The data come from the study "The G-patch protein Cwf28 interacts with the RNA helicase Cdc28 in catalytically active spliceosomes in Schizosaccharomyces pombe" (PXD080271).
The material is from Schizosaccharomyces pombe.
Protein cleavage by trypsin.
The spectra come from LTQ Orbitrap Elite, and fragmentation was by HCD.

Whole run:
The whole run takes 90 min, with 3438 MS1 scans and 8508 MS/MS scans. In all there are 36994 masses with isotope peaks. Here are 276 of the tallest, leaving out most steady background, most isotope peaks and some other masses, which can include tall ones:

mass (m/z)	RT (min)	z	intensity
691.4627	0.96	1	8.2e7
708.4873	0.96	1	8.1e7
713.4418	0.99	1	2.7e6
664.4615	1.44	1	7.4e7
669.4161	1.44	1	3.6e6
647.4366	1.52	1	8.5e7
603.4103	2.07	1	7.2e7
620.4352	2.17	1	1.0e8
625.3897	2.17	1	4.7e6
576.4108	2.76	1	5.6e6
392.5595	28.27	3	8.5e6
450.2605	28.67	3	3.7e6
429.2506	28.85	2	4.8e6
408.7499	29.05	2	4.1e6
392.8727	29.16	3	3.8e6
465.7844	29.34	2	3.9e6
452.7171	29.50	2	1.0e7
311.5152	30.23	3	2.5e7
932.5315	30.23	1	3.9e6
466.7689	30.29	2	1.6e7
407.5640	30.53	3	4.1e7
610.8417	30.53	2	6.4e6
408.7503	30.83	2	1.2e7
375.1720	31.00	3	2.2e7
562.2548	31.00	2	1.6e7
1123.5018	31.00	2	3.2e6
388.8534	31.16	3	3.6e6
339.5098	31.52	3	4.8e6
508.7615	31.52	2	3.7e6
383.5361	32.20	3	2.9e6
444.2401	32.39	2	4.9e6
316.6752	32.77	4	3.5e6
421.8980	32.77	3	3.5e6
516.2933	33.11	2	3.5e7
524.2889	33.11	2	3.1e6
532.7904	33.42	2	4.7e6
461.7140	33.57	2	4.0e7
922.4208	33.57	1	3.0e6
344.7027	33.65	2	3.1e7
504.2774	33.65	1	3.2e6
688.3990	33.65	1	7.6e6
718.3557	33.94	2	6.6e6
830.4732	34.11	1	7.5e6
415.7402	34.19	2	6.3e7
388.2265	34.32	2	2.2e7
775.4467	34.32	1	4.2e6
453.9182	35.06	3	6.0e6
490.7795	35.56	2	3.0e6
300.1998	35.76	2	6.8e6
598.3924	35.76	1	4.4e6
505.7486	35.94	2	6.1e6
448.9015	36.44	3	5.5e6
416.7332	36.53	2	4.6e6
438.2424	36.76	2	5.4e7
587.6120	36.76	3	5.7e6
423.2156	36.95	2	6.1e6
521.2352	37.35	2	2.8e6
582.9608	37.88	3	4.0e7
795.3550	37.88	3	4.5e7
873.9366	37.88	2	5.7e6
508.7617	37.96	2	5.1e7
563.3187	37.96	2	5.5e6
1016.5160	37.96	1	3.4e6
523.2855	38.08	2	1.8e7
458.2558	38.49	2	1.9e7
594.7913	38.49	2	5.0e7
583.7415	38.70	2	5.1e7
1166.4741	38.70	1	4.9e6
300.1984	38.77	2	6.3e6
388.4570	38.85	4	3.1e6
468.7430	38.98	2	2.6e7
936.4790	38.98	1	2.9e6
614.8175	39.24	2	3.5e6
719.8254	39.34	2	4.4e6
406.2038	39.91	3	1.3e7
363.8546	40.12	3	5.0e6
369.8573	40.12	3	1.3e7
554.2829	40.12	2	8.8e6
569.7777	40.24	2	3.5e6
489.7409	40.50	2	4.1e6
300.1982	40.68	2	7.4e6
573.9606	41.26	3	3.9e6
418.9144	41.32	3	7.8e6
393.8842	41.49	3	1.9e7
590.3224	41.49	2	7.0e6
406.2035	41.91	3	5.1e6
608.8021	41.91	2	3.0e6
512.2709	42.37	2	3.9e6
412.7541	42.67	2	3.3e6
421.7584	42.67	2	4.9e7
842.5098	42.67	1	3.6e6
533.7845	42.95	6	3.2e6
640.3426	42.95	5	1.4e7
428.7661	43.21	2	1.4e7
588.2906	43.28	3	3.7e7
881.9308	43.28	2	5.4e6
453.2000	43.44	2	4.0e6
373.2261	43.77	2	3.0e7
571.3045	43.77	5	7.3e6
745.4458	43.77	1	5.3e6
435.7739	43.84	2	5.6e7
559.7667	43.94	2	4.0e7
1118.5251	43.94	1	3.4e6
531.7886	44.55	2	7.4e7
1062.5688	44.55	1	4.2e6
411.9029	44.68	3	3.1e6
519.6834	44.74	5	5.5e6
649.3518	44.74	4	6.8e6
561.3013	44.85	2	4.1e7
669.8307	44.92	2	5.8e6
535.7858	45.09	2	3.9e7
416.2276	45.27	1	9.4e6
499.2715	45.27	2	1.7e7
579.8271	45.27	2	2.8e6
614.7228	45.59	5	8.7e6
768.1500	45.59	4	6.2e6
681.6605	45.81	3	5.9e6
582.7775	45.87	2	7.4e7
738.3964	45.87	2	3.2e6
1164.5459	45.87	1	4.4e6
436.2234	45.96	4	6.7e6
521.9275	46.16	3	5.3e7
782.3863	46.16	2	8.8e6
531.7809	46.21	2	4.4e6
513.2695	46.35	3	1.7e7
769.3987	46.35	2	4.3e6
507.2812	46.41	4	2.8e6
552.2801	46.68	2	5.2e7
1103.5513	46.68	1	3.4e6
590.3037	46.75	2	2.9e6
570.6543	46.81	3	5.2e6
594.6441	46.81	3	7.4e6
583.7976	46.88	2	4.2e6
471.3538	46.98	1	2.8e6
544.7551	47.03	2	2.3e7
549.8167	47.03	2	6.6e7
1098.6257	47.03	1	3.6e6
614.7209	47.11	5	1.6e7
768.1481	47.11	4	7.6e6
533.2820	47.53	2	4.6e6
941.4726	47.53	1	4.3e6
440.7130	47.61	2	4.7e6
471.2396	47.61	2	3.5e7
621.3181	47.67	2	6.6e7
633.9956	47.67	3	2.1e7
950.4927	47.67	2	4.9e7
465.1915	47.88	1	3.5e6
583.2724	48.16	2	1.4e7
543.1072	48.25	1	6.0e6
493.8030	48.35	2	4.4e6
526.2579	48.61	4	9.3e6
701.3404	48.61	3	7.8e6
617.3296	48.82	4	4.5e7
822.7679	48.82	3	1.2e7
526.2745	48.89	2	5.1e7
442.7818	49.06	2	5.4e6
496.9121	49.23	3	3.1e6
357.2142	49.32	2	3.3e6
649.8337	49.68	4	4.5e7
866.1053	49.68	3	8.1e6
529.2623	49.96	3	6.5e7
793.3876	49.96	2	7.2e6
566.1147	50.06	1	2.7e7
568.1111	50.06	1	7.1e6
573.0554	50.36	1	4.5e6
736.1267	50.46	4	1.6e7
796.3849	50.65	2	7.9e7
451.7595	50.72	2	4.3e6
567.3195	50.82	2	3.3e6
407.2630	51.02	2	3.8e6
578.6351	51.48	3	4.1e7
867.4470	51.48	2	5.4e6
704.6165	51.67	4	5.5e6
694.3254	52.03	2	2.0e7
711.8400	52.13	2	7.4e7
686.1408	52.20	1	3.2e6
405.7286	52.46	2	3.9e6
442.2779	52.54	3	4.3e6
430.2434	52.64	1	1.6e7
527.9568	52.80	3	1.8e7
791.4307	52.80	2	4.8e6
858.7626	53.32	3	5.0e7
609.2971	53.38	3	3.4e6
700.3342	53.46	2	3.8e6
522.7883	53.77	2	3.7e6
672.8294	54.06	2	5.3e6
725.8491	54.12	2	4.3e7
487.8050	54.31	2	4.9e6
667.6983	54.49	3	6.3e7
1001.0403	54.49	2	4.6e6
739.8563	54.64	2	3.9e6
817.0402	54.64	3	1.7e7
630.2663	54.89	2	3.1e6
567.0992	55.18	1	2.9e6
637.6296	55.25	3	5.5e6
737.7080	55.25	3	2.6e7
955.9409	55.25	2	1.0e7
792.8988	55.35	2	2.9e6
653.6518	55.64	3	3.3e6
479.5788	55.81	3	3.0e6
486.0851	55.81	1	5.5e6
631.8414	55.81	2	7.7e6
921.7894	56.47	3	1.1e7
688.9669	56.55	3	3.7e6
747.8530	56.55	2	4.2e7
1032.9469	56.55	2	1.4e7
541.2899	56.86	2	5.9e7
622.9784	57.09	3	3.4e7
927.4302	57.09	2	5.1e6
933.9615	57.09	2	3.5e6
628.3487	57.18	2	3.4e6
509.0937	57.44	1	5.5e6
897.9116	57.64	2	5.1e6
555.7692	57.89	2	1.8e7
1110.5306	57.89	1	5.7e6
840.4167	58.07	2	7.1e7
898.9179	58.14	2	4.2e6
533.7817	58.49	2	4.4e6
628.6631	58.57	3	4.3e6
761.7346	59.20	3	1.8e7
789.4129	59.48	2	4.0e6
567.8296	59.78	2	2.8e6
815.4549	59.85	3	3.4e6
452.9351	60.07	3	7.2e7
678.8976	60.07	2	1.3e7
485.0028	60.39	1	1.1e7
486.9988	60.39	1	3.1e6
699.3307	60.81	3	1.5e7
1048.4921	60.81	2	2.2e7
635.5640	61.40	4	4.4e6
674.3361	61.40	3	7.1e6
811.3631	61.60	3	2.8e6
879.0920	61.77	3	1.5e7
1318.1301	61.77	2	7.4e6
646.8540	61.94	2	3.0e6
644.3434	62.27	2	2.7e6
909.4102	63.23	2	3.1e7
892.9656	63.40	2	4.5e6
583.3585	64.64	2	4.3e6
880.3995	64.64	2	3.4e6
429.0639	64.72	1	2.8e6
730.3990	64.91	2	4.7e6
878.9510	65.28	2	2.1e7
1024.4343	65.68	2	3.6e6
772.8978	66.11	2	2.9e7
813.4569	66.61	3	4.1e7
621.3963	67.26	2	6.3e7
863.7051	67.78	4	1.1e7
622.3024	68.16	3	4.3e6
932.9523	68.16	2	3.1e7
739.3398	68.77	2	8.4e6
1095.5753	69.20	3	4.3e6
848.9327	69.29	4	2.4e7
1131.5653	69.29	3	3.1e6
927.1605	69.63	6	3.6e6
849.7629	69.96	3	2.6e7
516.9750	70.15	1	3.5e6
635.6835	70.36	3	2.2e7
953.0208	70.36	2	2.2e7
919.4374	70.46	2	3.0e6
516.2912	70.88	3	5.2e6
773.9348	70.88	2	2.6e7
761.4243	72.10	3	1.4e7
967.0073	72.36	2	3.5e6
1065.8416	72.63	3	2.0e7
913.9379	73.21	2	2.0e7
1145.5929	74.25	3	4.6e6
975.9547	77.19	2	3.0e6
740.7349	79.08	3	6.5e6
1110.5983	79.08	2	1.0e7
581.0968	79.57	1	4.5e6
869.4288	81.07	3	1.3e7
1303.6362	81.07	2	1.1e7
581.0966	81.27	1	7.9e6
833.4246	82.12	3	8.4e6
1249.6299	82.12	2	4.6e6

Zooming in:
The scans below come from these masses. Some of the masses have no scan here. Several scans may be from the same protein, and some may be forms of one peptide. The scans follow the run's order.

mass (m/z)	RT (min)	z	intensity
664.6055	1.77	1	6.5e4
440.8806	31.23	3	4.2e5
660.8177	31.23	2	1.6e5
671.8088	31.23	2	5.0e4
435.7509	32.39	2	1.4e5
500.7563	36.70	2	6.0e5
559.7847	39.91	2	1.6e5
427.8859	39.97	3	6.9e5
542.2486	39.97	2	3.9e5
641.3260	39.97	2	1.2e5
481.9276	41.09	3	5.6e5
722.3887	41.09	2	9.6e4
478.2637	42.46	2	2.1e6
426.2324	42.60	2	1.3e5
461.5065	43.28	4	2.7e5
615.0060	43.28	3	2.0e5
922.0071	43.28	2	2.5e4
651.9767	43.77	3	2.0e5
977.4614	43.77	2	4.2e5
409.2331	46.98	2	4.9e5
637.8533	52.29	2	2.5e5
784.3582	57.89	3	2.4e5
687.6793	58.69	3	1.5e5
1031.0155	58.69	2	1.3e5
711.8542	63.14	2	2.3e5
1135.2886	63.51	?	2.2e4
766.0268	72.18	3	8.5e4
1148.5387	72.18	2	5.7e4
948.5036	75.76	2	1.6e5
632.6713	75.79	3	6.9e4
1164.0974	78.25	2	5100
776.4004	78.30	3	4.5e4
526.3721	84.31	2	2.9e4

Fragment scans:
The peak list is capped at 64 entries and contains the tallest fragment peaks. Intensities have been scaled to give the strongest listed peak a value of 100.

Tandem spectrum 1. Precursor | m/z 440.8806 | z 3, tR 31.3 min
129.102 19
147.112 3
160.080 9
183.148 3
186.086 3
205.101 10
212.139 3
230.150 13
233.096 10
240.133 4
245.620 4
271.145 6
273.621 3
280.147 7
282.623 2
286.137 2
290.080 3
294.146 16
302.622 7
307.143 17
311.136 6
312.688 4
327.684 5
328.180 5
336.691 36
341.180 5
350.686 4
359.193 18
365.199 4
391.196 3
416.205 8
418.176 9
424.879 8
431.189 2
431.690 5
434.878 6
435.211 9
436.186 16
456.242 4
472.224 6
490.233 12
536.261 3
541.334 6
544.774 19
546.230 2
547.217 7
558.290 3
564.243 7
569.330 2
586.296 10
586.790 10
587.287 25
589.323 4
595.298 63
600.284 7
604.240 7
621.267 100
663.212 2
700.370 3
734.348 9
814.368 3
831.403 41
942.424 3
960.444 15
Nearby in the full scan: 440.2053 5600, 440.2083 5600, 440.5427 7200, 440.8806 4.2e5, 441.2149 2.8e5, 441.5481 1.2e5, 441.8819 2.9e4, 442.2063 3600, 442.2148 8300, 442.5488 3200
Candidate: MTKEPLGQEC[+57.0215]K (very high, 99%)
Assigned peaks: y1 at 147.112 | y2 at 307.143 | y3 at 436.186 | y4 at 564.243 | y4 2+ at 282.623 | y5 at 621.267 | y5 2+ at 311.136 | y6 at 734.348 | y7 at 831.403 | y7 2+ at 416.205 | y8 at 960.444 | y9 2+ at 544.774 | y10 2+ at 595.298 | b2 at 233.096 | b4 at 490.233 | b4 2+ at 245.620 | b5 at 587.287 | b5 2+ at 294.146 | b6 at 700.370 | b6 2+ at 350.686 | y1-H2O at 129.102 | y3-H2O at 418.176 | y4-H2O at 546.230 | y4-NH3 at 547.217 | y4-H2O 2+ at 273.621 | y5-NH3 at 604.240 | y5-NH3 2+ at 302.622 | y9-NH3 2+ at 536.261 | y10-H2O 2+ at 586.296 | y10-NH3 2+ at 586.790 | b4-H2O at 472.224 | a2 at 205.101 | parent-H2O 3+ at 434.878 | internal-GQ at 186.086 | internal-TK-H2O at 212.139 | internal-TK at 230.150 | internal-EC[+57.0215] at 290.080 | internal-TKE-H2O at 341.180 | internal-TKE at 359.193 | internal-TKEP at 456.242 | parent-H2O 3+ 13C at 435.211

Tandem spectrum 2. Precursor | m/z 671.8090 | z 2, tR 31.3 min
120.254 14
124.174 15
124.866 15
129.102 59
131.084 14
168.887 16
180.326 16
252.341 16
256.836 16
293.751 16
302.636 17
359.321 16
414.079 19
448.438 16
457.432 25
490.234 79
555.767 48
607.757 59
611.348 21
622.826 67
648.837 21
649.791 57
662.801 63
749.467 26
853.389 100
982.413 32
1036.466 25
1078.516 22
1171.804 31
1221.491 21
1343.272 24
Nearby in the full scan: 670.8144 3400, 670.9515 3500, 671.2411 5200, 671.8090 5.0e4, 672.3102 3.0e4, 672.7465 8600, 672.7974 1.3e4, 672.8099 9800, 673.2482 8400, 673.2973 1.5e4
Candidate: MTKEPLGQEC[+57.0215]K + a sodium ion in place of a proton (+21.982 Da) (site open) (low, 40%); or none of these (low, 60%)
Assigned peaks: y7 at 853.389 | y9 2+ at 555.767 | b4 at 490.234 | y1-H2O at 129.102 | parent-H2O 2+ at 662.801

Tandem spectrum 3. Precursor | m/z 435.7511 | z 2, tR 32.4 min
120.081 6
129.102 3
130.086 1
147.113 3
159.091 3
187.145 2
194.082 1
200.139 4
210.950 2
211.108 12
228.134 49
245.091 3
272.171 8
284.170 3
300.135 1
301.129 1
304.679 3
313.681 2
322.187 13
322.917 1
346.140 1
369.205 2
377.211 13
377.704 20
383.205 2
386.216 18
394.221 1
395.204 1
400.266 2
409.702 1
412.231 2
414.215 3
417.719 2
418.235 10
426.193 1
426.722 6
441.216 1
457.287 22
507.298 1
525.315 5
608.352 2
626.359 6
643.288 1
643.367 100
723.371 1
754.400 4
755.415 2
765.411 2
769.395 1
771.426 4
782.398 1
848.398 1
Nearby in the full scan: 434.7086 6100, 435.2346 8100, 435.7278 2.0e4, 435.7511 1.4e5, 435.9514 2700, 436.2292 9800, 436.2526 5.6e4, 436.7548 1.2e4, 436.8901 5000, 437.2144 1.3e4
Candidate: VQWGKPR (very high, 99%)
Assigned peaks: y2 at 272.171 | y3 at 400.266 | y4 at 457.287 | y5 at 643.367 | y5 2+ at 322.187 | y6 at 771.426 | y6 2+ at 386.216 | b2 at 228.134 | b3 at 414.215 | y6-NH3 at 754.400 | y6-NH3 2+ at 377.704 | b2-NH3 at 211.108 | a2 at 200.139 | W immonium at 159.091

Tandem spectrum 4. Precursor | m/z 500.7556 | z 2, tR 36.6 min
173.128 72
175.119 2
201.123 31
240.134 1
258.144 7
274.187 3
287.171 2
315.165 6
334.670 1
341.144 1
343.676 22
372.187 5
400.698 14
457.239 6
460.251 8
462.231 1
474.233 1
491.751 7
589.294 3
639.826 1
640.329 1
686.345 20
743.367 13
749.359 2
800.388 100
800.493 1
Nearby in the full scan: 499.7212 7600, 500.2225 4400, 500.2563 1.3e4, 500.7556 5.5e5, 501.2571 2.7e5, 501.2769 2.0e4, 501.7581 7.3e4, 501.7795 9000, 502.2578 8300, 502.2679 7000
Candidate: SLGGPEGEVR (very high, 99%)
Assigned peaks: y1 at 175.119 | y2 at 274.187 | y4 at 460.251 | y5 at 589.294 | y6 at 686.345 | y6 2+ at 343.676 | y7 at 743.367 | y7 2+ at 372.187 | y8 at 800.388 | y8 2+ at 400.698 | y9 2+ at 457.239 | b2 at 201.123 | b3 at 258.144 | b4 at 315.165 | y6-H2O 2+ at 334.670 | b3-H2O at 240.134 | a2 at 173.128 | a4 at 287.171 | parent-H2O 2+ at 491.751 | internal-GGPE at 341.144

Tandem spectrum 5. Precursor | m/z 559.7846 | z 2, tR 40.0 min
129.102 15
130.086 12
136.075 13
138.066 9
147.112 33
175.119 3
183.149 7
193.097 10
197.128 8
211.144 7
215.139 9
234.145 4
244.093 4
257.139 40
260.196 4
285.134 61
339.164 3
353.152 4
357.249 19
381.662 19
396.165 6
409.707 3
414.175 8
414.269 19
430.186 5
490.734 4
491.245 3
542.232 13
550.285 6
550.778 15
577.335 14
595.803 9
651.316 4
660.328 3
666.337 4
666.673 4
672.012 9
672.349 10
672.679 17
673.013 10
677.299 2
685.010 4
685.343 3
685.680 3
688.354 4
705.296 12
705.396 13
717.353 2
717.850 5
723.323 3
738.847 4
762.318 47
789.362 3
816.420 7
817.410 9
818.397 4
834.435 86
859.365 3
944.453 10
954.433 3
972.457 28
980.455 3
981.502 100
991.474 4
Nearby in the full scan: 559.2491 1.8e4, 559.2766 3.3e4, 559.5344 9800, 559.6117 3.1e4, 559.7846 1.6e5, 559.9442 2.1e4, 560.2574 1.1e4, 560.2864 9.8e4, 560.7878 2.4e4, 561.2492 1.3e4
Candidate: HFEQYGPLK (very high, 99%)
Assigned peaks: y1 at 147.112 | y2 at 260.196 | y3 at 357.249 | y4 at 414.269 | y5 at 577.335 | y6 at 705.396 | y7 at 834.435 | y8 at 981.502 | b2 at 285.134 | b3 at 414.175 | b4 at 542.232 | b5 at 705.296 | b5 2+ at 353.152 | b6 at 762.318 | b6 2+ at 381.662 | b7 at 859.365 | b7 2+ at 430.186 | b8 at 972.457 | y1-H2O at 129.102 | y1-NH3 at 130.086 | y7-H2O at 816.420 | y7-NH3 at 817.410 | b3-H2O at 396.165 | a2 at 257.139 | a5 at 677.299 | a8 at 944.453 | parent-H2O 2+ at 550.778 | internal-PL-CO at 183.149 | internal-PL at 211.144 | Y immonium at 136.075

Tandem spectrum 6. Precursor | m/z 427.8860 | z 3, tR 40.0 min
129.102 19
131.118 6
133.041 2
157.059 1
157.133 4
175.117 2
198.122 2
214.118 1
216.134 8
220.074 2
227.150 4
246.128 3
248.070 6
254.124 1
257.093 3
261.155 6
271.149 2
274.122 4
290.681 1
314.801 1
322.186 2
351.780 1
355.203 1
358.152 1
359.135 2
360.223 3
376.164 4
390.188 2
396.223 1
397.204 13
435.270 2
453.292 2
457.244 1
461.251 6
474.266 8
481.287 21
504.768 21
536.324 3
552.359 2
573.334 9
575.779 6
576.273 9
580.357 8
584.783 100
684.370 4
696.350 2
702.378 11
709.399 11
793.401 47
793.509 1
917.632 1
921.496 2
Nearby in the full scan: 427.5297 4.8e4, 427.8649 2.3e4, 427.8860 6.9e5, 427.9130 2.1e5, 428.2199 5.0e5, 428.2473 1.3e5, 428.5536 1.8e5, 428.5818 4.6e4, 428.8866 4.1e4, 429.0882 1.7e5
Candidate: IC[+57.0215]SKPC[+57.0215]TIFR (very high, 99%)
Assigned peaks: y1 at 175.117 | y2 at 322.186 | y3 at 435.270 | y4 at 536.324 | y5 at 696.350 | y6 at 793.401 | y6 2+ at 397.204 | y7 at 921.496 | y7 2+ at 461.251 | y8 2+ at 504.768 | y9 2+ at 584.783 | y9 3+ at 390.188 | b2 at 274.122 | y9-H2O 2+ at 575.779 | y9-NH3 2+ at 576.273 | a2 at 246.128 | internal-SK-H2O at 198.122 | internal-SK at 216.134 | internal-C[+57.0215]S-CO at 220.074 | internal-C[+57.0215]S at 248.070 | internal-C[+57.0215]SK-H2O at 358.152 | internal-PC[+57.0215]T at 359.135 | internal-C[+57.0215]SK at 376.164 | C(cam) immonium at 133.041

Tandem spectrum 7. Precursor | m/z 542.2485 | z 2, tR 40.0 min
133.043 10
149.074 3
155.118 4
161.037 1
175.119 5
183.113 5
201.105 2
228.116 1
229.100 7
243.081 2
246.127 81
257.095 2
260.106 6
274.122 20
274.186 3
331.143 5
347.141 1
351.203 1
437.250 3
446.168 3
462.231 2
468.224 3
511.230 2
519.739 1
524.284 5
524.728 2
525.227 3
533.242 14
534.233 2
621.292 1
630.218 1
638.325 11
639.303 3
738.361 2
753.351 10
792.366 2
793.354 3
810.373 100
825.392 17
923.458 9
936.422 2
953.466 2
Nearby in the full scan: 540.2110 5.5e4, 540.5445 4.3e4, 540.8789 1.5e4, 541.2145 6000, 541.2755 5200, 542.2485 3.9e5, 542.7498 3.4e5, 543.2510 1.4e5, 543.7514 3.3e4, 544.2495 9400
Candidate: C[+57.0215]LGDNSYVR (very high, 99%)
Assigned peaks: y1 at 175.119 | y2 at 274.186 | y3 at 437.250 | y4 at 524.284 | y5 at 638.325 | y6 at 753.351 | y7 at 810.373 | y8 at 923.458 | y8 2+ at 462.231 | b2 at 274.122 | b3 at 331.143 | b4 at 446.168 | y5-NH3 at 621.292 | y7-H2O at 792.366 | b6-NH3 at 630.218 | a1 at 133.043 | a2 at 246.127 | parent-H2O 2+ at 533.242

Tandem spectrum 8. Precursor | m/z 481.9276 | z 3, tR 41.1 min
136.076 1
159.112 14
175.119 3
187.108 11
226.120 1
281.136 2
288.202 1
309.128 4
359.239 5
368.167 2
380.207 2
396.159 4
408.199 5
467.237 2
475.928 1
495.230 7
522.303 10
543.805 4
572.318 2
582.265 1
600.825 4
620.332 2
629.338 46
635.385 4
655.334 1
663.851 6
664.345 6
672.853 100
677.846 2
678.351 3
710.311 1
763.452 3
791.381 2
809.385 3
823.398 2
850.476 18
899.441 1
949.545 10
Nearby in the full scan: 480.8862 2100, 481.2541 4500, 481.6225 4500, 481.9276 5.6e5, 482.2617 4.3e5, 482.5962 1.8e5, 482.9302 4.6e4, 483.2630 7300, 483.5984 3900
Candidate: VSGGGHVSQIYAIR (very high, 99%)
Assigned peaks: y1 at 175.119 | y2 at 288.202 | y3 at 359.239 | y4 at 522.303 | y5 at 635.385 | y6 at 763.452 | y7 at 850.476 | y8 at 949.545 | y9 2+ at 543.805 | y10 2+ at 572.318 | y11 2+ at 600.825 | y12 2+ at 629.338 | y13 2+ at 672.853 | b2 at 187.108 | b6 at 495.230 | b9 at 809.385 | y12-H2O 2+ at 620.332 | y13-H2O 2+ at 663.851 | y13-NH3 2+ at 664.345 | b3-H2O at 226.120 | b9-H2O at 791.381 | a2 at 159.112 | a6 at 467.237 | parent-H2O 3+ at 475.928 | internal-GGGH at 309.128 | Y immonium at 136.076

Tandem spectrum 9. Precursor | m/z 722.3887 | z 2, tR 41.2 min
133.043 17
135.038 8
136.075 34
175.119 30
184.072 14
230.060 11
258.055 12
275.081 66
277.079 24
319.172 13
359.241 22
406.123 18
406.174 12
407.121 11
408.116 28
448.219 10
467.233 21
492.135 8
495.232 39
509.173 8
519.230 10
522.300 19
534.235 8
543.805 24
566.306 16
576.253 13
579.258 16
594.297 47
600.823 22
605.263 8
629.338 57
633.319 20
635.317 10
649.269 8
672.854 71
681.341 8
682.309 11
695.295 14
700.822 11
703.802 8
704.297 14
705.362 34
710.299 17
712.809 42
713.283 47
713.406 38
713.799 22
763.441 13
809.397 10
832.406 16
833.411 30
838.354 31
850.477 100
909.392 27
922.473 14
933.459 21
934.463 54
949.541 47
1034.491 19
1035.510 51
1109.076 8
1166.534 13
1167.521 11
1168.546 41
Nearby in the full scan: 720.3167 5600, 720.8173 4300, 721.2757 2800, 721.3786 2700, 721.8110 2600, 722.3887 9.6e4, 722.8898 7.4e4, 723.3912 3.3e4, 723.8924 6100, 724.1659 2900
Same neutral mass as scan 8, in a different charge state and at about the same time. Shared peaks include scan 8's y4, y6, y7, y8, y9 2+, y11 2+, y12 2+ and y13 2+.
Candidate: VSGGGHVSQIYAIR (very high, 99%)
Assigned peaks: y1 at 175.119 | y3 at 359.241 | y4 at 522.300 | y6 at 763.441 | y7 at 850.477 | y8 at 949.541 | y9 2+ at 543.805 | y11 2+ at 600.823 | y12 2+ at 629.338 | y13 2+ at 672.854 | b6 at 495.232 | b7 at 594.297 | b8 at 681.341 | b9 at 809.397 | b10 at 922.473 | a6 at 467.233 | a7 at 566.306 | Y immonium at 136.075

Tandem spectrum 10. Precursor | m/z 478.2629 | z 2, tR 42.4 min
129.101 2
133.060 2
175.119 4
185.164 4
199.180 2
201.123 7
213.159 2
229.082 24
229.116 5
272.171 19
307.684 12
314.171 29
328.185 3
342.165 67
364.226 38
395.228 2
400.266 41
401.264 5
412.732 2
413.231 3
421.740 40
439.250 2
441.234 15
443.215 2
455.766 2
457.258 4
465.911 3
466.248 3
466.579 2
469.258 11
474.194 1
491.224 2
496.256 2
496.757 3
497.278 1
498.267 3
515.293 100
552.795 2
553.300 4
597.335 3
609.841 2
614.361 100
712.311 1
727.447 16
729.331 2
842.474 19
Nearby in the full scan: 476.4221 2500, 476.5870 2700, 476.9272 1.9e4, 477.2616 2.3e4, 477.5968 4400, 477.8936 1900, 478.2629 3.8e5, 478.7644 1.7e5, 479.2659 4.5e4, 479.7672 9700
Candidate: [+42.0106]-ADLVDKPR (very high, 99%)
Assigned peaks: y1 at 175.119 | y2 at 272.171 | y3 at 400.266 | y4 at 515.293 | y5 at 614.361 | y5 2+ at 307.684 | y6 at 727.447 | y6 2+ at 364.226 | y7 at 842.474 | y7 2+ at 421.740 | b2 at 229.082 | b3 at 342.165 | b4 at 441.234 | y4-H2O at 497.278 | y4-NH3 at 498.267 | y5-NH3 at 597.335 | y7-H2O 2+ at 412.732 | a3 at 314.171 | parent-H2O 2+ at 469.258 | internal-LV-CO at 185.164 | internal-DL-CO at 201.123 | internal-LV at 213.159 | internal-DL at 229.116 | internal-DLV at 328.185 | internal-DLVD at 443.215

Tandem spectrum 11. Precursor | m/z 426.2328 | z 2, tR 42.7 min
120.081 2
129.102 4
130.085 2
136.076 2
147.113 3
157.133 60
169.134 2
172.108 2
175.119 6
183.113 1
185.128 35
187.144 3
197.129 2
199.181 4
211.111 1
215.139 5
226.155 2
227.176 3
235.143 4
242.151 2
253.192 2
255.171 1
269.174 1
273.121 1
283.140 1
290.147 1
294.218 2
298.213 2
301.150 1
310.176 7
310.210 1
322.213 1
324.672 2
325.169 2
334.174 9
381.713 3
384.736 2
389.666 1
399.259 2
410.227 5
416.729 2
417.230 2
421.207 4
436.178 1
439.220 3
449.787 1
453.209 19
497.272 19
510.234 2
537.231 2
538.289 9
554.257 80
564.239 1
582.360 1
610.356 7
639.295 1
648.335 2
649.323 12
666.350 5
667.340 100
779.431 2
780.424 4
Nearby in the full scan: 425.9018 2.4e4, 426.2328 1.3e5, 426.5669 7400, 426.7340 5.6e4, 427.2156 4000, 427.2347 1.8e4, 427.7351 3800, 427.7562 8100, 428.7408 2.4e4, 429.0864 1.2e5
Candidate: ALITYDR (very high, 99%)
Assigned peaks: y1 at 175.119 | y2 at 290.147 | y3 at 453.209 | y4 at 554.257 | y5 at 667.340 | y5 2+ at 334.174 | y6 at 780.424 | b2 at 185.128 | b3 at 298.213 | b4 at 399.259 | y2-NH3 at 273.121 | y3-NH3 at 436.178 | y4-NH3 at 537.231 | y5-H2O 2+ at 325.169 | y6-H2O 2+ at 381.713 | a2 at 157.133 | parent-H2O 2+ at 417.230 | internal-IT-CO at 187.144 | internal-IT-H2O at 197.129 | internal-LI-CO at 199.181 | internal-IT at 215.139 | internal-LI at 227.176 | Y immonium at 136.076
Further peaks fit a co-eluting peptide: DGKPVLQVEYK/3 at m/z 425.90, with y1 at 147.113 | b3 at 301.150 | y2 at 310.176 | y3 at 439.220 | b5 at 497.272 | y4 at 538.289 | b6 at 610.356 | y5 at 666.350 | y6 at 779.431

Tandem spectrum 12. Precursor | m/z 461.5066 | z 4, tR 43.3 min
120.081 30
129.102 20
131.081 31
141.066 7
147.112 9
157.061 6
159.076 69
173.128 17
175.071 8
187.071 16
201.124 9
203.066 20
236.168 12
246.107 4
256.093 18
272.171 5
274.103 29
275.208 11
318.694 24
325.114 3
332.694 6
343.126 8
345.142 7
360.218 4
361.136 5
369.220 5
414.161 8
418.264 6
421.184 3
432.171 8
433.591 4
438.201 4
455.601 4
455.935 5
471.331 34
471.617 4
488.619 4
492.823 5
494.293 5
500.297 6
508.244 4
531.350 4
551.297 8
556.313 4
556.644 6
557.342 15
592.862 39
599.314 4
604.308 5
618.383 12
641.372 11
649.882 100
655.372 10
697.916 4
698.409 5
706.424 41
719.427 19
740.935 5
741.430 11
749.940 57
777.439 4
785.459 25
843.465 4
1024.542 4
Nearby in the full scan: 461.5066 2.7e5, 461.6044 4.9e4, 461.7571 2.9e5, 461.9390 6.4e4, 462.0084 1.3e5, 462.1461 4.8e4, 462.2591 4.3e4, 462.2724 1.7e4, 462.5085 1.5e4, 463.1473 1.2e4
Candidate: ASDASLNAERPLFPVKK (very high, 99%)
Assigned peaks: y1 at 147.112 | y2 at 275.208 | y4 at 471.331 | y4 2+ at 236.168 | y8 2+ at 492.823 | y9 2+ at 557.342 | y10 2+ at 592.862 | y11 2+ at 649.882 | y11 3+ at 433.591 | y12 2+ at 706.424 | y13 2+ at 749.940 | y13 3+ at 500.297 | y14 2+ at 785.459 | b2 at 159.076 | b3 at 274.103 | b4 at 345.142 | b5 at 432.171 | b10 2+ at 508.244 | y1-H2O at 129.102 | y11-NH3 2+ at 641.372 | y12-NH3 2+ at 697.916 | y13-H2O 2+ at 740.935 | y13-NH3 2+ at 741.430 | b2-H2O at 141.066 | b3-H2O at 256.093 | b5-H2O at 414.161 | b12-H2O 2+ at 604.308 | a2 at 131.081 | a3 at 246.107 | internal-SL-CO at 173.128 | internal-SD-CO at 175.071 | internal-DA at 187.071 | internal-SL at 201.124 | internal-SD at 203.066 | internal-SDAS at 361.136 | F immonium at 120.081

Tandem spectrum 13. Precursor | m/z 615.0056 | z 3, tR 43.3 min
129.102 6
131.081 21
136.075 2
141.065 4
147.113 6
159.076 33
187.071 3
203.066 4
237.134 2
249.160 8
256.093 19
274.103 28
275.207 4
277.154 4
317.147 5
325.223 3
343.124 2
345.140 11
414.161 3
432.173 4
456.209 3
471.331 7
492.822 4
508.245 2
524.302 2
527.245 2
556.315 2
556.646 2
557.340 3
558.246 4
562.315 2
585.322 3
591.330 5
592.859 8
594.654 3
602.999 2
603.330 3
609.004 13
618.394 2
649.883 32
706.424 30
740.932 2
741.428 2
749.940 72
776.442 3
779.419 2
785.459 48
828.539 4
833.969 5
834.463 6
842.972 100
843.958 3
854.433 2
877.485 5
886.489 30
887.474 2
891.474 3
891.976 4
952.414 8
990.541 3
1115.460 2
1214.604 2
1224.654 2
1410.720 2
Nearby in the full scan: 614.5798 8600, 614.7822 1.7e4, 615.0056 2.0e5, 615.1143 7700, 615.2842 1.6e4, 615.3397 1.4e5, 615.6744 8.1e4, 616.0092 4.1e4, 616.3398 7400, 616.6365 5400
Same neutral mass as scan 12, at another charge and at about the same time. Shared peaks include scan 12's y4, y8 2+, y9 2+, y10 2+, y11 2+, y12 2+, y13 2+ and y14 2+.
Candidate: ASDASLNAERPLFPVKK (very high, 99%)
Assigned peaks: y1 at 147.113 | y2 at 275.207 | y4 at 471.331 | y5 at 618.394 | y7 at 828.539 | y8 2+ at 492.822 | y9 2+ at 557.340 | y10 2+ at 592.859 | y11 2+ at 649.883 | y12 2+ at 706.424 | y13 2+ at 749.940 | y14 2+ at 785.459 | y15 2+ at 842.972 | y15 3+ at 562.315 | y16 2+ at 886.489 | y16 3+ at 591.330 | b2 at 159.076 | b3 at 274.103 | b4 at 345.140 | b5 at 432.173 | b10 2+ at 508.245 | y1-H2O at 129.102 | y13-H2O 2+ at 740.932 | y13-NH3 2+ at 741.428 | y15-H2O 2+ at 833.969 | y15-NH3 2+ at 834.463 | y16-H2O 2+ at 877.485 | b2-H2O at 141.065 | b3-H2O at 256.093 | b5-H2O at 414.161 | b6-H2O at 527.245 | a2 at 131.081 | a4 at 317.147 | parent-H2O 3+ at 609.004 | internal-DA at 187.071 | internal-SD at 203.066 | internal-PVK at 325.223

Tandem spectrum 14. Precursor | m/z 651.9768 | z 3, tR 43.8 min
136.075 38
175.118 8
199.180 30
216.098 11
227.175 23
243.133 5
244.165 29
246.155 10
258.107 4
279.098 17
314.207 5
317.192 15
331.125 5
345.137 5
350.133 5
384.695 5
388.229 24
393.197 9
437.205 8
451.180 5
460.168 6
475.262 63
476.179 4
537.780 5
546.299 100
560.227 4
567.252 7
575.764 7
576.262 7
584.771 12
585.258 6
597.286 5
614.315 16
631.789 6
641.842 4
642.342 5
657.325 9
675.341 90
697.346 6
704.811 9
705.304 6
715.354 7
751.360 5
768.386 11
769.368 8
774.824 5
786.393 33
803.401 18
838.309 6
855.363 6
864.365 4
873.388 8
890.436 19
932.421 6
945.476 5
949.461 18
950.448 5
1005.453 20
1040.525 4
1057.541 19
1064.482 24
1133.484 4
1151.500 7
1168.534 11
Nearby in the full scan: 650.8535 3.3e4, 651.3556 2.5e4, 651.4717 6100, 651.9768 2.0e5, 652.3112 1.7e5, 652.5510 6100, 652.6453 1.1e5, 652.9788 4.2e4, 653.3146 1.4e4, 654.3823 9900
Candidate: LLSNGETAYDSQEASAAAR (very high, 99%)
Assigned peaks: y1 at 175.118 | y2 at 246.155 | y3 at 317.192 | y4 at 388.229 | y5 at 475.262 | y6 at 546.299 | y7 at 675.341 | y8 at 803.401 | y9 at 890.436 | y10 at 1005.453 | y11 at 1168.534 | y11 2+ at 584.771 | y17 2+ at 864.365 | b2 at 227.175 | b3 at 314.207 | b6 at 614.315 | b7 at 715.354 | b8 at 786.393 | b9 at 949.461 | b10 at 1064.482 | b11 at 1151.500 | y7-H2O at 657.325 | y8-H2O 2+ at 393.197 | y9-NH3 2+ at 437.205 | y11-H2O 2+ at 575.764 | y17-H2O 2+ at 855.363 | b6-NH3 at 597.286 | b7-H2O at 697.346 | b8-H2O at 768.386 | b8-NH3 at 769.368 | b9-NH3 at 932.421 | a2 at 199.180 | internal-SQ at 216.098 | internal-QE at 258.107 | internal-YD at 279.098 | internal-DSQ at 331.125 | internal-SQE at 345.137 | internal-AYD at 350.133 | internal-TAYD at 451.180 | internal-DSQE at 460.168 | Y immonium at 136.075 | y11-H2O 2+ 13C at 576.262

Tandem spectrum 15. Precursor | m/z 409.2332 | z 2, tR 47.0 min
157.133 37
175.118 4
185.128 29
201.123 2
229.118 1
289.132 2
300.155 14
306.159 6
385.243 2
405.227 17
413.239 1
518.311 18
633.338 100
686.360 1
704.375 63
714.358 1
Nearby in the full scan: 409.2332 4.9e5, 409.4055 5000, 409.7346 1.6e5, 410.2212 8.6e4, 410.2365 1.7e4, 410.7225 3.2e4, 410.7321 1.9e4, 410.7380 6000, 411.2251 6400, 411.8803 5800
Candidate: LADLVMR (very high, 99%)
Assigned peaks: y1 at 175.118 | y2 at 306.159 | y3 at 405.227 | y4 at 518.311 | y5 at 633.338 | y6 at 704.375 | b2 at 185.128 | b3 at 300.155 | b4 at 413.239 | y2-NH3 at 289.132 | y6-H2O at 686.360 | a2 at 157.133 | a4 at 385.243 | internal-DL-CO at 201.123 | internal-DL at 229.118

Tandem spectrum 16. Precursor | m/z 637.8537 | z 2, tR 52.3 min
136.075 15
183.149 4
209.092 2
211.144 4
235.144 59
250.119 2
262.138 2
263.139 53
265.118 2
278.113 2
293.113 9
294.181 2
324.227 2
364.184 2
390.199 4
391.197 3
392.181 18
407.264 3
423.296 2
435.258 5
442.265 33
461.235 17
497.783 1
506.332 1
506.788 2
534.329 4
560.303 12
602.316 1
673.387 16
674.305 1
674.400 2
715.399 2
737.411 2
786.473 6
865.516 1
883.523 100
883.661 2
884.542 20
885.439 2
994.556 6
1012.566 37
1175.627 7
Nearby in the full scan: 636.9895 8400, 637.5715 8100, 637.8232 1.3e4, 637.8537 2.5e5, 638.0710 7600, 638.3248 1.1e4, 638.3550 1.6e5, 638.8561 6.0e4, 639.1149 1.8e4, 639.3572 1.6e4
Candidate: VYEPILVAGADK (very high, 99%)
Assigned peaks: y2 at 262.138 | y4 at 390.199 | y5 at 461.235 | y6 at 560.303 | y7 at 673.387 | y8 at 786.473 | y9 at 883.523 | y9 2+ at 442.265 | y10 at 1012.566 | y10 2+ at 506.788 | y11 at 1175.627 | b2 at 263.139 | b3 at 392.181 | b5 at 602.316 | b6 at 715.399 | y9-H2O at 865.516 | y10-H2O at 994.556 | y10-H2O 2+ at 497.783 | a2 at 235.144 | a3 at 364.184 | internal-PI-CO at 183.149 | internal-PI at 211.144 | internal-YE-CO at 265.118 | internal-YE at 293.113 | internal-PIL at 324.227 | internal-PILV at 423.296 | Y immonium at 136.075

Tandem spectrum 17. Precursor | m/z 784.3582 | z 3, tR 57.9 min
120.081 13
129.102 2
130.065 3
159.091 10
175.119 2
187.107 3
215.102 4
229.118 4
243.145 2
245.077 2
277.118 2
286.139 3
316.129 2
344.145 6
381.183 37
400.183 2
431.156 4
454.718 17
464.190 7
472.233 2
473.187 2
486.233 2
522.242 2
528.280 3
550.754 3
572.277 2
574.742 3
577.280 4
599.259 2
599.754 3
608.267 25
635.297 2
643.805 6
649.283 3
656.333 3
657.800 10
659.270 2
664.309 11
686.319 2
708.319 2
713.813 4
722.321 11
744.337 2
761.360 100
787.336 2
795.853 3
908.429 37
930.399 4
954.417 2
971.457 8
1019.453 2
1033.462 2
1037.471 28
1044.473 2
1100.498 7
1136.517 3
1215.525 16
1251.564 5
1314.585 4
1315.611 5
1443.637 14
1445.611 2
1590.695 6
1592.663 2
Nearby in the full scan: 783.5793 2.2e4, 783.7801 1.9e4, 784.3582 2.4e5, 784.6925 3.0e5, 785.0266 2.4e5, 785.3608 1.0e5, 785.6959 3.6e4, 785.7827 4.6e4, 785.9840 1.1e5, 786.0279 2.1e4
Candidate: GDINKQEWEDVEFPSIC[+57.0215]ER (very high, 99%)
Assigned peaks: y1 at 175.119 | y3 at 464.190 | y4 at 577.280 | y5 at 664.309 | y6 at 761.360 | y6 2+ at 381.183 | y7 at 908.429 | y7 2+ at 454.718 | y8 at 1037.471 | y10 at 1251.564 | y16 2+ at 1033.462 | b3 at 286.139 | b4 at 400.183 | b5 at 528.280 | b6 at 656.333 | b8 at 971.457 | b8 2+ at 486.233 | b9 at 1100.498 | b9 2+ at 550.754 | b10 at 1215.525 | b10 2+ at 608.267 | b11 at 1314.585 | b11 2+ at 657.800 | b12 at 1443.637 | b12 2+ at 722.321 | b13 at 1590.695 | b13 2+ at 795.853 | y6-NH3 at 744.337 | y8-H2O at 1019.453 | b10-H2O 2+ at 599.259 | b10-NH3 2+ at 599.754 | b11-NH3 2+ at 649.283 | b12-NH3 2+ at 713.813 | b13-NH3 2+ at 787.336 | internal-DV-CO at 187.107 | internal-DV at 215.102 | internal-DI at 229.118 | internal-NK at 243.145 | internal-ED at 245.077 | internal-EF at 277.118 | internal-EW at 316.129 | internal-EDV at 344.145 | internal-WED at 431.156 | internal-EDVE at 473.187 | F immonium at 120.081 | W immonium at 159.091

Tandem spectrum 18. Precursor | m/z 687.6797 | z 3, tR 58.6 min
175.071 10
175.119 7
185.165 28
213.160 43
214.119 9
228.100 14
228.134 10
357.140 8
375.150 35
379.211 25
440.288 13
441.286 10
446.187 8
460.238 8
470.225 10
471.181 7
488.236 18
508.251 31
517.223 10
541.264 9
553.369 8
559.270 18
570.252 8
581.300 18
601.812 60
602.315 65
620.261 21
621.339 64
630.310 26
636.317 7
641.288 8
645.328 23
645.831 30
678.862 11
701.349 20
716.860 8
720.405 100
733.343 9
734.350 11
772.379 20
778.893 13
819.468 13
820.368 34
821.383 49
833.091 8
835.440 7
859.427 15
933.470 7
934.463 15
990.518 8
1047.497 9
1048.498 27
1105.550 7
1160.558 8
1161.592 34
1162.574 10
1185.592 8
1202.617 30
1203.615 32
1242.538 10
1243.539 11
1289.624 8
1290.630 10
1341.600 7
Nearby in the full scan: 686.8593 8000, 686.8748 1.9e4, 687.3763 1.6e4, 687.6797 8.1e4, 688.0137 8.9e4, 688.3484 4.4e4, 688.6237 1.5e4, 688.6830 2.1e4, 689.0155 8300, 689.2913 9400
Candidate: SSAEIAAAASPDGNVVIEGFR (very high, 99%)
Assigned peaks: y1 at 175.119 | y3 at 379.211 | y4 at 508.251 | y5 at 621.339 | y6 at 720.405 | y7 at 819.468 | y10 at 1105.550 | y11 at 1202.617 | y11 2+ at 601.812 | y12 2+ at 645.328 | b2 at 175.071 | b4 at 375.150 | b5 at 488.236 | b6 at 559.270 | b7 at 630.310 | b8 at 701.349 | b9 at 772.379 | b10 at 859.427 | b14 at 1242.538 | y11-NH3 at 1185.592 | y12-H2O 2+ at 636.317 | y16-NH3 2+ at 778.893 | y17-NH3 2+ at 835.440 | b3-H2O at 228.100 | b4-H2O at 357.140 | b5-H2O at 470.225 | b6-H2O at 541.264 | a5 at 460.238 | a7 at 602.315 | internal-NV at 214.119 | y12 2+ 13C at 645.831 | y11 13C at 1203.615 | b14 13C at 1243.539
Further peaks fit a co-eluting peptide: LVLNISLGESGDR/2 at m/z 686.87, with b2 at 213.160 | b4 at 440.288 | b5 at 553.369 | y6 at 620.261 | y7 at 733.343

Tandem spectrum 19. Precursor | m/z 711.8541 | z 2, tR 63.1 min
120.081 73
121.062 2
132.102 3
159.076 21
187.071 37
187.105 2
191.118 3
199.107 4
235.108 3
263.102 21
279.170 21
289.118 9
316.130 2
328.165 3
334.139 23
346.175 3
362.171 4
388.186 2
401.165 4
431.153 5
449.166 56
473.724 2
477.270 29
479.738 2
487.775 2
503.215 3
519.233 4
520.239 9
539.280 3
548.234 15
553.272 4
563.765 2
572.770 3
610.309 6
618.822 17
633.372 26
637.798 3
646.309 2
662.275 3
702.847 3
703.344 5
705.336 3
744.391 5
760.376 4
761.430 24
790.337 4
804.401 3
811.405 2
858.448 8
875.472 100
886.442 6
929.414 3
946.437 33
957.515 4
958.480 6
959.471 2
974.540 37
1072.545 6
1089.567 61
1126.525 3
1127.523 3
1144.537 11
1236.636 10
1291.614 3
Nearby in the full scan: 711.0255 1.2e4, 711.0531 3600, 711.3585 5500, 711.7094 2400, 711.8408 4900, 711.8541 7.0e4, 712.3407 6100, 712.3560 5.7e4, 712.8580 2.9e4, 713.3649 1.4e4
Candidate: ADFDEDISKRAR (very low, 30%); or none of these (moderate, 70%)
Assigned peaks: y8 at 974.540 | y8 2+ at 487.775 | y9 at 1089.567 | y10 at 1236.636 | y10 2+ at 618.822 | b2 at 187.071 | b3 at 334.139 | b4 at 449.166 | y8-NH3 at 957.515 | y9-NH3 at 1072.545 | y10-NH3 2+ at 610.309 | b3-H2O at 316.130 | b4-H2O at 431.153 | a2 at 159.076 | parent-H2O 2+ at 702.847 | parent-NH3 2+ at 703.344 | internal-DF-CO at 235.108 | internal-DF at 263.102 | F immonium at 120.081

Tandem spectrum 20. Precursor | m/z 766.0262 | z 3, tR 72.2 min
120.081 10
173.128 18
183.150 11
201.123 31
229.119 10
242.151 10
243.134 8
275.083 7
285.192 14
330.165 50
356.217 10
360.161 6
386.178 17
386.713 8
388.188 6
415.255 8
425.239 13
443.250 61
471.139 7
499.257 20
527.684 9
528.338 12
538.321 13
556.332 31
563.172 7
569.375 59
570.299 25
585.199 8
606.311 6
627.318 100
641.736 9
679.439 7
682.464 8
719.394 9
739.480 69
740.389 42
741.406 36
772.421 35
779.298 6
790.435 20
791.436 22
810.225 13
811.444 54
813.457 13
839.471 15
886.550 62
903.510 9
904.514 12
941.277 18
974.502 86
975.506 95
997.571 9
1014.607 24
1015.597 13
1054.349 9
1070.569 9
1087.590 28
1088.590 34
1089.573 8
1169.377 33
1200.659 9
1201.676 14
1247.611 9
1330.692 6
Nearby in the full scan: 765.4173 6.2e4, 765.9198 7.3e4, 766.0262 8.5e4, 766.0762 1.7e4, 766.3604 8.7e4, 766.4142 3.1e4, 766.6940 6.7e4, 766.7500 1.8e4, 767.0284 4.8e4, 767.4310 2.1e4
Candidate: NC[+57.0215]C[+57.0215]QSC[+57.0215]MLDLQFGLPIALR (very high, 99%)
Assigned peaks: y5 at 569.375 | y5 2+ at 285.192 | y6 at 682.464 | y7 at 739.480 | y8 at 886.550 | y9 at 1014.607 | b2 at 275.083 | b4 at 563.172 | b6 at 810.225 | b7 at 941.277 | b8 at 1054.349 | b9 at 1169.377 | y9-NH3 at 997.571 | internal-MLD at 360.161 | F immonium at 120.081

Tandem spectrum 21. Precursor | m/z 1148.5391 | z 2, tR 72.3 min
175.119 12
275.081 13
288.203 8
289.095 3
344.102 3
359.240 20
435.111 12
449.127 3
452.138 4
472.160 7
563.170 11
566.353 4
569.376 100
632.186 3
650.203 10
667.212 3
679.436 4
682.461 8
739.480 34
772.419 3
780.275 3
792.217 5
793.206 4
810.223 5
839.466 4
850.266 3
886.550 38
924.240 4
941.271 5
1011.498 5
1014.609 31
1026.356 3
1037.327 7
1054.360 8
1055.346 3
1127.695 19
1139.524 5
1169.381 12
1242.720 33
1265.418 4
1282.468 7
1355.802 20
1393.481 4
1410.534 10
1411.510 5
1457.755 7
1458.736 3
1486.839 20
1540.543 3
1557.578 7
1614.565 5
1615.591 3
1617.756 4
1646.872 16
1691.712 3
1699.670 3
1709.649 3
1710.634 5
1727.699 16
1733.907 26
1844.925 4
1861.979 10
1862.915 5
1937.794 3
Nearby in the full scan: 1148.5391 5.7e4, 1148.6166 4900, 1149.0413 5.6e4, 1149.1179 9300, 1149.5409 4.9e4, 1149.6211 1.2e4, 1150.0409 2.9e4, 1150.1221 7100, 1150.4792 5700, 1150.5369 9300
Same neutral mass as scan 20, at another charge and at about the same time. Recurring here: scan 20's b7, b8, b9, y5, y6, y7, y8 and y9.
Candidate: NC[+57.0215]C[+57.0215]QSC[+57.0215]MLDLQFGLPIALR (very high, 99%)
Assigned peaks: y1 at 175.119 | y2 at 288.203 | y3 at 359.240 | y5 at 569.376 | y6 at 682.461 | y7 at 739.480 | y8 at 886.550 | y9 at 1014.609 | y10 at 1127.695 | y11 at 1242.720 | y12 at 1355.802 | y13 at 1486.839 | y14 at 1646.872 | y15 at 1733.907 | y16 at 1861.979 | y17 2+ at 1011.498 | b2 at 275.081 | b3 at 435.111 | b4 at 563.170 | b5 at 650.203 | b7 at 941.271 | b8 at 1054.360 | b9 at 1169.381 | b10 at 1282.468 | b11 at 1410.534 | b14 at 1727.699 | y16-NH3 at 1844.925 | b5-H2O at 632.186 | b6-H2O at 792.217 | b6-NH3 at 793.206 | b7-NH3 at 924.240 | b8-NH3 at 1037.327 | a8 at 1026.356 | parent-H2O 2+ at 1139.524 | internal-C[+57.0215]Q at 289.095 | internal-C[+57.0215]C[+57.0215]Q at 449.127

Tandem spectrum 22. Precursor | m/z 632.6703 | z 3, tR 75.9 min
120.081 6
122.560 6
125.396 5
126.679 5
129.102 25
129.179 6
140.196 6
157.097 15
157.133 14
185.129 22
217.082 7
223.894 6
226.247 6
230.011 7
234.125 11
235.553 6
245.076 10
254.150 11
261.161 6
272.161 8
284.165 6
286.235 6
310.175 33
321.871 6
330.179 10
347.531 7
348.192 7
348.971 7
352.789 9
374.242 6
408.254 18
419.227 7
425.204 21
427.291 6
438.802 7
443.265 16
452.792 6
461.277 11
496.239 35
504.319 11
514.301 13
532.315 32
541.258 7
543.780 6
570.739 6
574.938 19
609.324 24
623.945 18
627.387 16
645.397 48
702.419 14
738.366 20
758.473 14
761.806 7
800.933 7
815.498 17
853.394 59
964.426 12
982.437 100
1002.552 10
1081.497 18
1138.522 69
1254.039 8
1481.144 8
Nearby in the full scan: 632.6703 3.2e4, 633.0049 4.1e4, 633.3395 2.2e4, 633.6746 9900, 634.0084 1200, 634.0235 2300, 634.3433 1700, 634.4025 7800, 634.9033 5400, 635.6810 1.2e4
Candidate: IASLFLIGVEDELADYK (very high, 99%)
Assigned peaks: y2 at 310.175 | y3 at 425.204 | y4 at 496.239 | y5 at 609.324 | y6 at 738.366 | y7 at 853.394 | y8 at 982.437 | y9 at 1081.497 | y9 2+ at 541.258 | y10 at 1138.522 | b2 at 185.129 | b3 at 272.161 | b5 at 532.315 | b6 at 645.397 | b7 at 758.473 | b8 at 815.498 | y1-H2O at 129.102 | y8-H2O at 964.426 | b3-H2O at 254.150 | b5-H2O at 514.301 | b6-H2O at 627.387 | a2 at 157.133 | a5 at 504.319 | internal-GV at 157.097 | internal-ED-CO at 217.082 | internal-ED at 245.076 | internal-LF at 261.161 | internal-SLF-H2O at 330.179 | internal-SLF at 348.192 | internal-LFL at 374.242 | internal-ASLF at 419.227 | internal-SLFL at 461.277 | F immonium at 120.081

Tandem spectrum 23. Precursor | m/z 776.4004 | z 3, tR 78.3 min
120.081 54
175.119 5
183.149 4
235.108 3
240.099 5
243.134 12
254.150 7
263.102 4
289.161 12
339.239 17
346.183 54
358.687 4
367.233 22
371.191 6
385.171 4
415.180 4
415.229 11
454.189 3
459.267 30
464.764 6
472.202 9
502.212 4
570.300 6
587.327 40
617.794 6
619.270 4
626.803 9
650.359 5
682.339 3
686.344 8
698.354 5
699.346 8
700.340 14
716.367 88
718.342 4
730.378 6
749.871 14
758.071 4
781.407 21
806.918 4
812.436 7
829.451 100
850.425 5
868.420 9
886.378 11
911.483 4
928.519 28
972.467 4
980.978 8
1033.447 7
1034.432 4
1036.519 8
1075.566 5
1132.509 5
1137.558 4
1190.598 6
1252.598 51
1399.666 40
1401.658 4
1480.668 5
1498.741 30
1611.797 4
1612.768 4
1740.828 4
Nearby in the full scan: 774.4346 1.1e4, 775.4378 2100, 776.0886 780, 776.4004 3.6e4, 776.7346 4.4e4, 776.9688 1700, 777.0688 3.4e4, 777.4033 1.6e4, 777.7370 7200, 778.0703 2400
Candidate: VGPLPWMSPATDFVIEQLGNR (very high, 99%)
Assigned peaks: y1 at 175.119 | y2 at 289.161 | y3 at 346.183 | y4 at 459.267 | y5 at 587.327 | y6 at 716.367 | y6 2+ at 358.687 | y7 at 829.451 | y7 2+ at 415.229 | y8 at 928.519 | y8 2+ at 464.764 | y13 2+ at 730.378 | y17 2+ at 980.978 | b3 at 254.150 | b4 at 367.233 | b6 at 650.359 | b7 at 781.407 | b10 at 1036.519 | b12 at 1252.598 | b13 at 1399.666 | b14 at 1498.741 | y5-NH3 at 570.300 | y6-H2O at 698.354 | y6-NH3 at 699.346 | y8-NH3 at 911.483 | y17-NH3 2+ at 972.467 | b8-H2O at 850.425 | a4 at 339.239 | internal-DF-CO at 235.108 | internal-IE at 243.134 | internal-DF at 263.102 | internal-IEQ at 371.191 | internal-PATD at 385.171 | internal-PWM at 415.180 | internal-PWMS at 502.212 | F immonium at 120.081

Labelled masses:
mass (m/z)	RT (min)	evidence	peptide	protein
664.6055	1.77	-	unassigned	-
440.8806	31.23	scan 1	MTKEPLGQEC[+57.0215]K	cwf5
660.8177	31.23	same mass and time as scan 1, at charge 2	MTKEPLGQEC[+57.0215]K	cwf5
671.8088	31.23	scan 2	MTKEPLGQEC[+57.0215]K + a sodium ion in place of a proton (+21.982 Da) (site open) (only a guess)	cwf5, if the peptide is right
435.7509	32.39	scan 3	VQWGKPR	cwf5
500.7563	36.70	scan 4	SLGGPEGEVR	cwf5
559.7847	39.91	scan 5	HFEQYGPLK	cwf5
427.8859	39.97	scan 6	IC[+57.0215]SKPC[+57.0215]TIFR	cwf5
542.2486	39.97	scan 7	C[+57.0215]LGDNSYVR	cwf5
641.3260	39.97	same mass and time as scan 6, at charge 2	IC[+57.0215]SKPC[+57.0215]TIFR	cwf5
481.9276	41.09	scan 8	VSGGGHVSQIYAIR	rps1601
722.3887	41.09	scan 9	VSGGGHVSQIYAIR	rps1601
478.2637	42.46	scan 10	[+42.0106]-ADLVDKPR	smd2
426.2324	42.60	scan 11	ALITYDR	rps1601
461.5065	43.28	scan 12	ASDASLNAERPLFPVKK	cwf5
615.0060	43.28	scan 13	ASDASLNAERPLFPVKK	cwf5
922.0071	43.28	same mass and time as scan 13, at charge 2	ASDASLNAERPLFPVKK	cwf5
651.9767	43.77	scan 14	LLSNGETAYDSQEASAAAR	cwf5
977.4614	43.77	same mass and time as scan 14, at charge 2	LLSNGETAYDSQEASAAAR	cwf5
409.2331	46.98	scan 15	LADLVMR	cwf5
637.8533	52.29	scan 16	VYEPILVAGADK	rps1601
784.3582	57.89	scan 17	GDINKQEWEDVEFPSIC[+57.0215]ER	cwf5
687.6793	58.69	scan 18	SSAEIAAAASPDGNVVIEGFR	cwf5
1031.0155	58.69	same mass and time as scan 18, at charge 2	SSAEIAAAASPDGNVVIEGFR	cwf5
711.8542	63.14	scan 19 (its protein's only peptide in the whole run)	ADFDEDISKRAR (only a guess)	cut8, if the peptide is right (rests on one peptide)
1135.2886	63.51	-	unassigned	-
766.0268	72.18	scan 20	NC[+57.0215]C[+57.0215]QSC[+57.0215]MLDLQFGLPIALR	cwf5
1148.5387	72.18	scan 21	NC[+57.0215]C[+57.0215]QSC[+57.0215]MLDLQFGLPIALR	cwf5
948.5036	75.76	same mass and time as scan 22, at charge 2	IASLFLIGVEDELADYK	cwf5
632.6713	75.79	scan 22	IASLFLIGVEDELADYK	cwf5
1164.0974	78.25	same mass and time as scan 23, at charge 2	VGPLPWMSPATDFVIEQLGNR	hem15
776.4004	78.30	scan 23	VGPLPWMSPATDFVIEQLGNR	hem15
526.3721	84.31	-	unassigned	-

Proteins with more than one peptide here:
- Scans 1, 3, 4, 5, 6, 7, 12, 13, 14, 15, 17, 18, 20, 21 and 22: 13 peptides of Pre-mRNA-splicing factor cwf5 (cwf5, O59800). These scans cover residues 7-55, 78-96, 123-141, 175-191, 211-227, 231-239, 258-278, 281-297 and 301-307 of its 354 residues. Scan 2 may belong here too.
- Scans 8, 9, 11 and 16: 3 peptides of Small ribosomal subunit protein uS9A (rps1601, P0CT64). These scans cover residues 45-56, 66-79 and 105-111 of its 140 residues.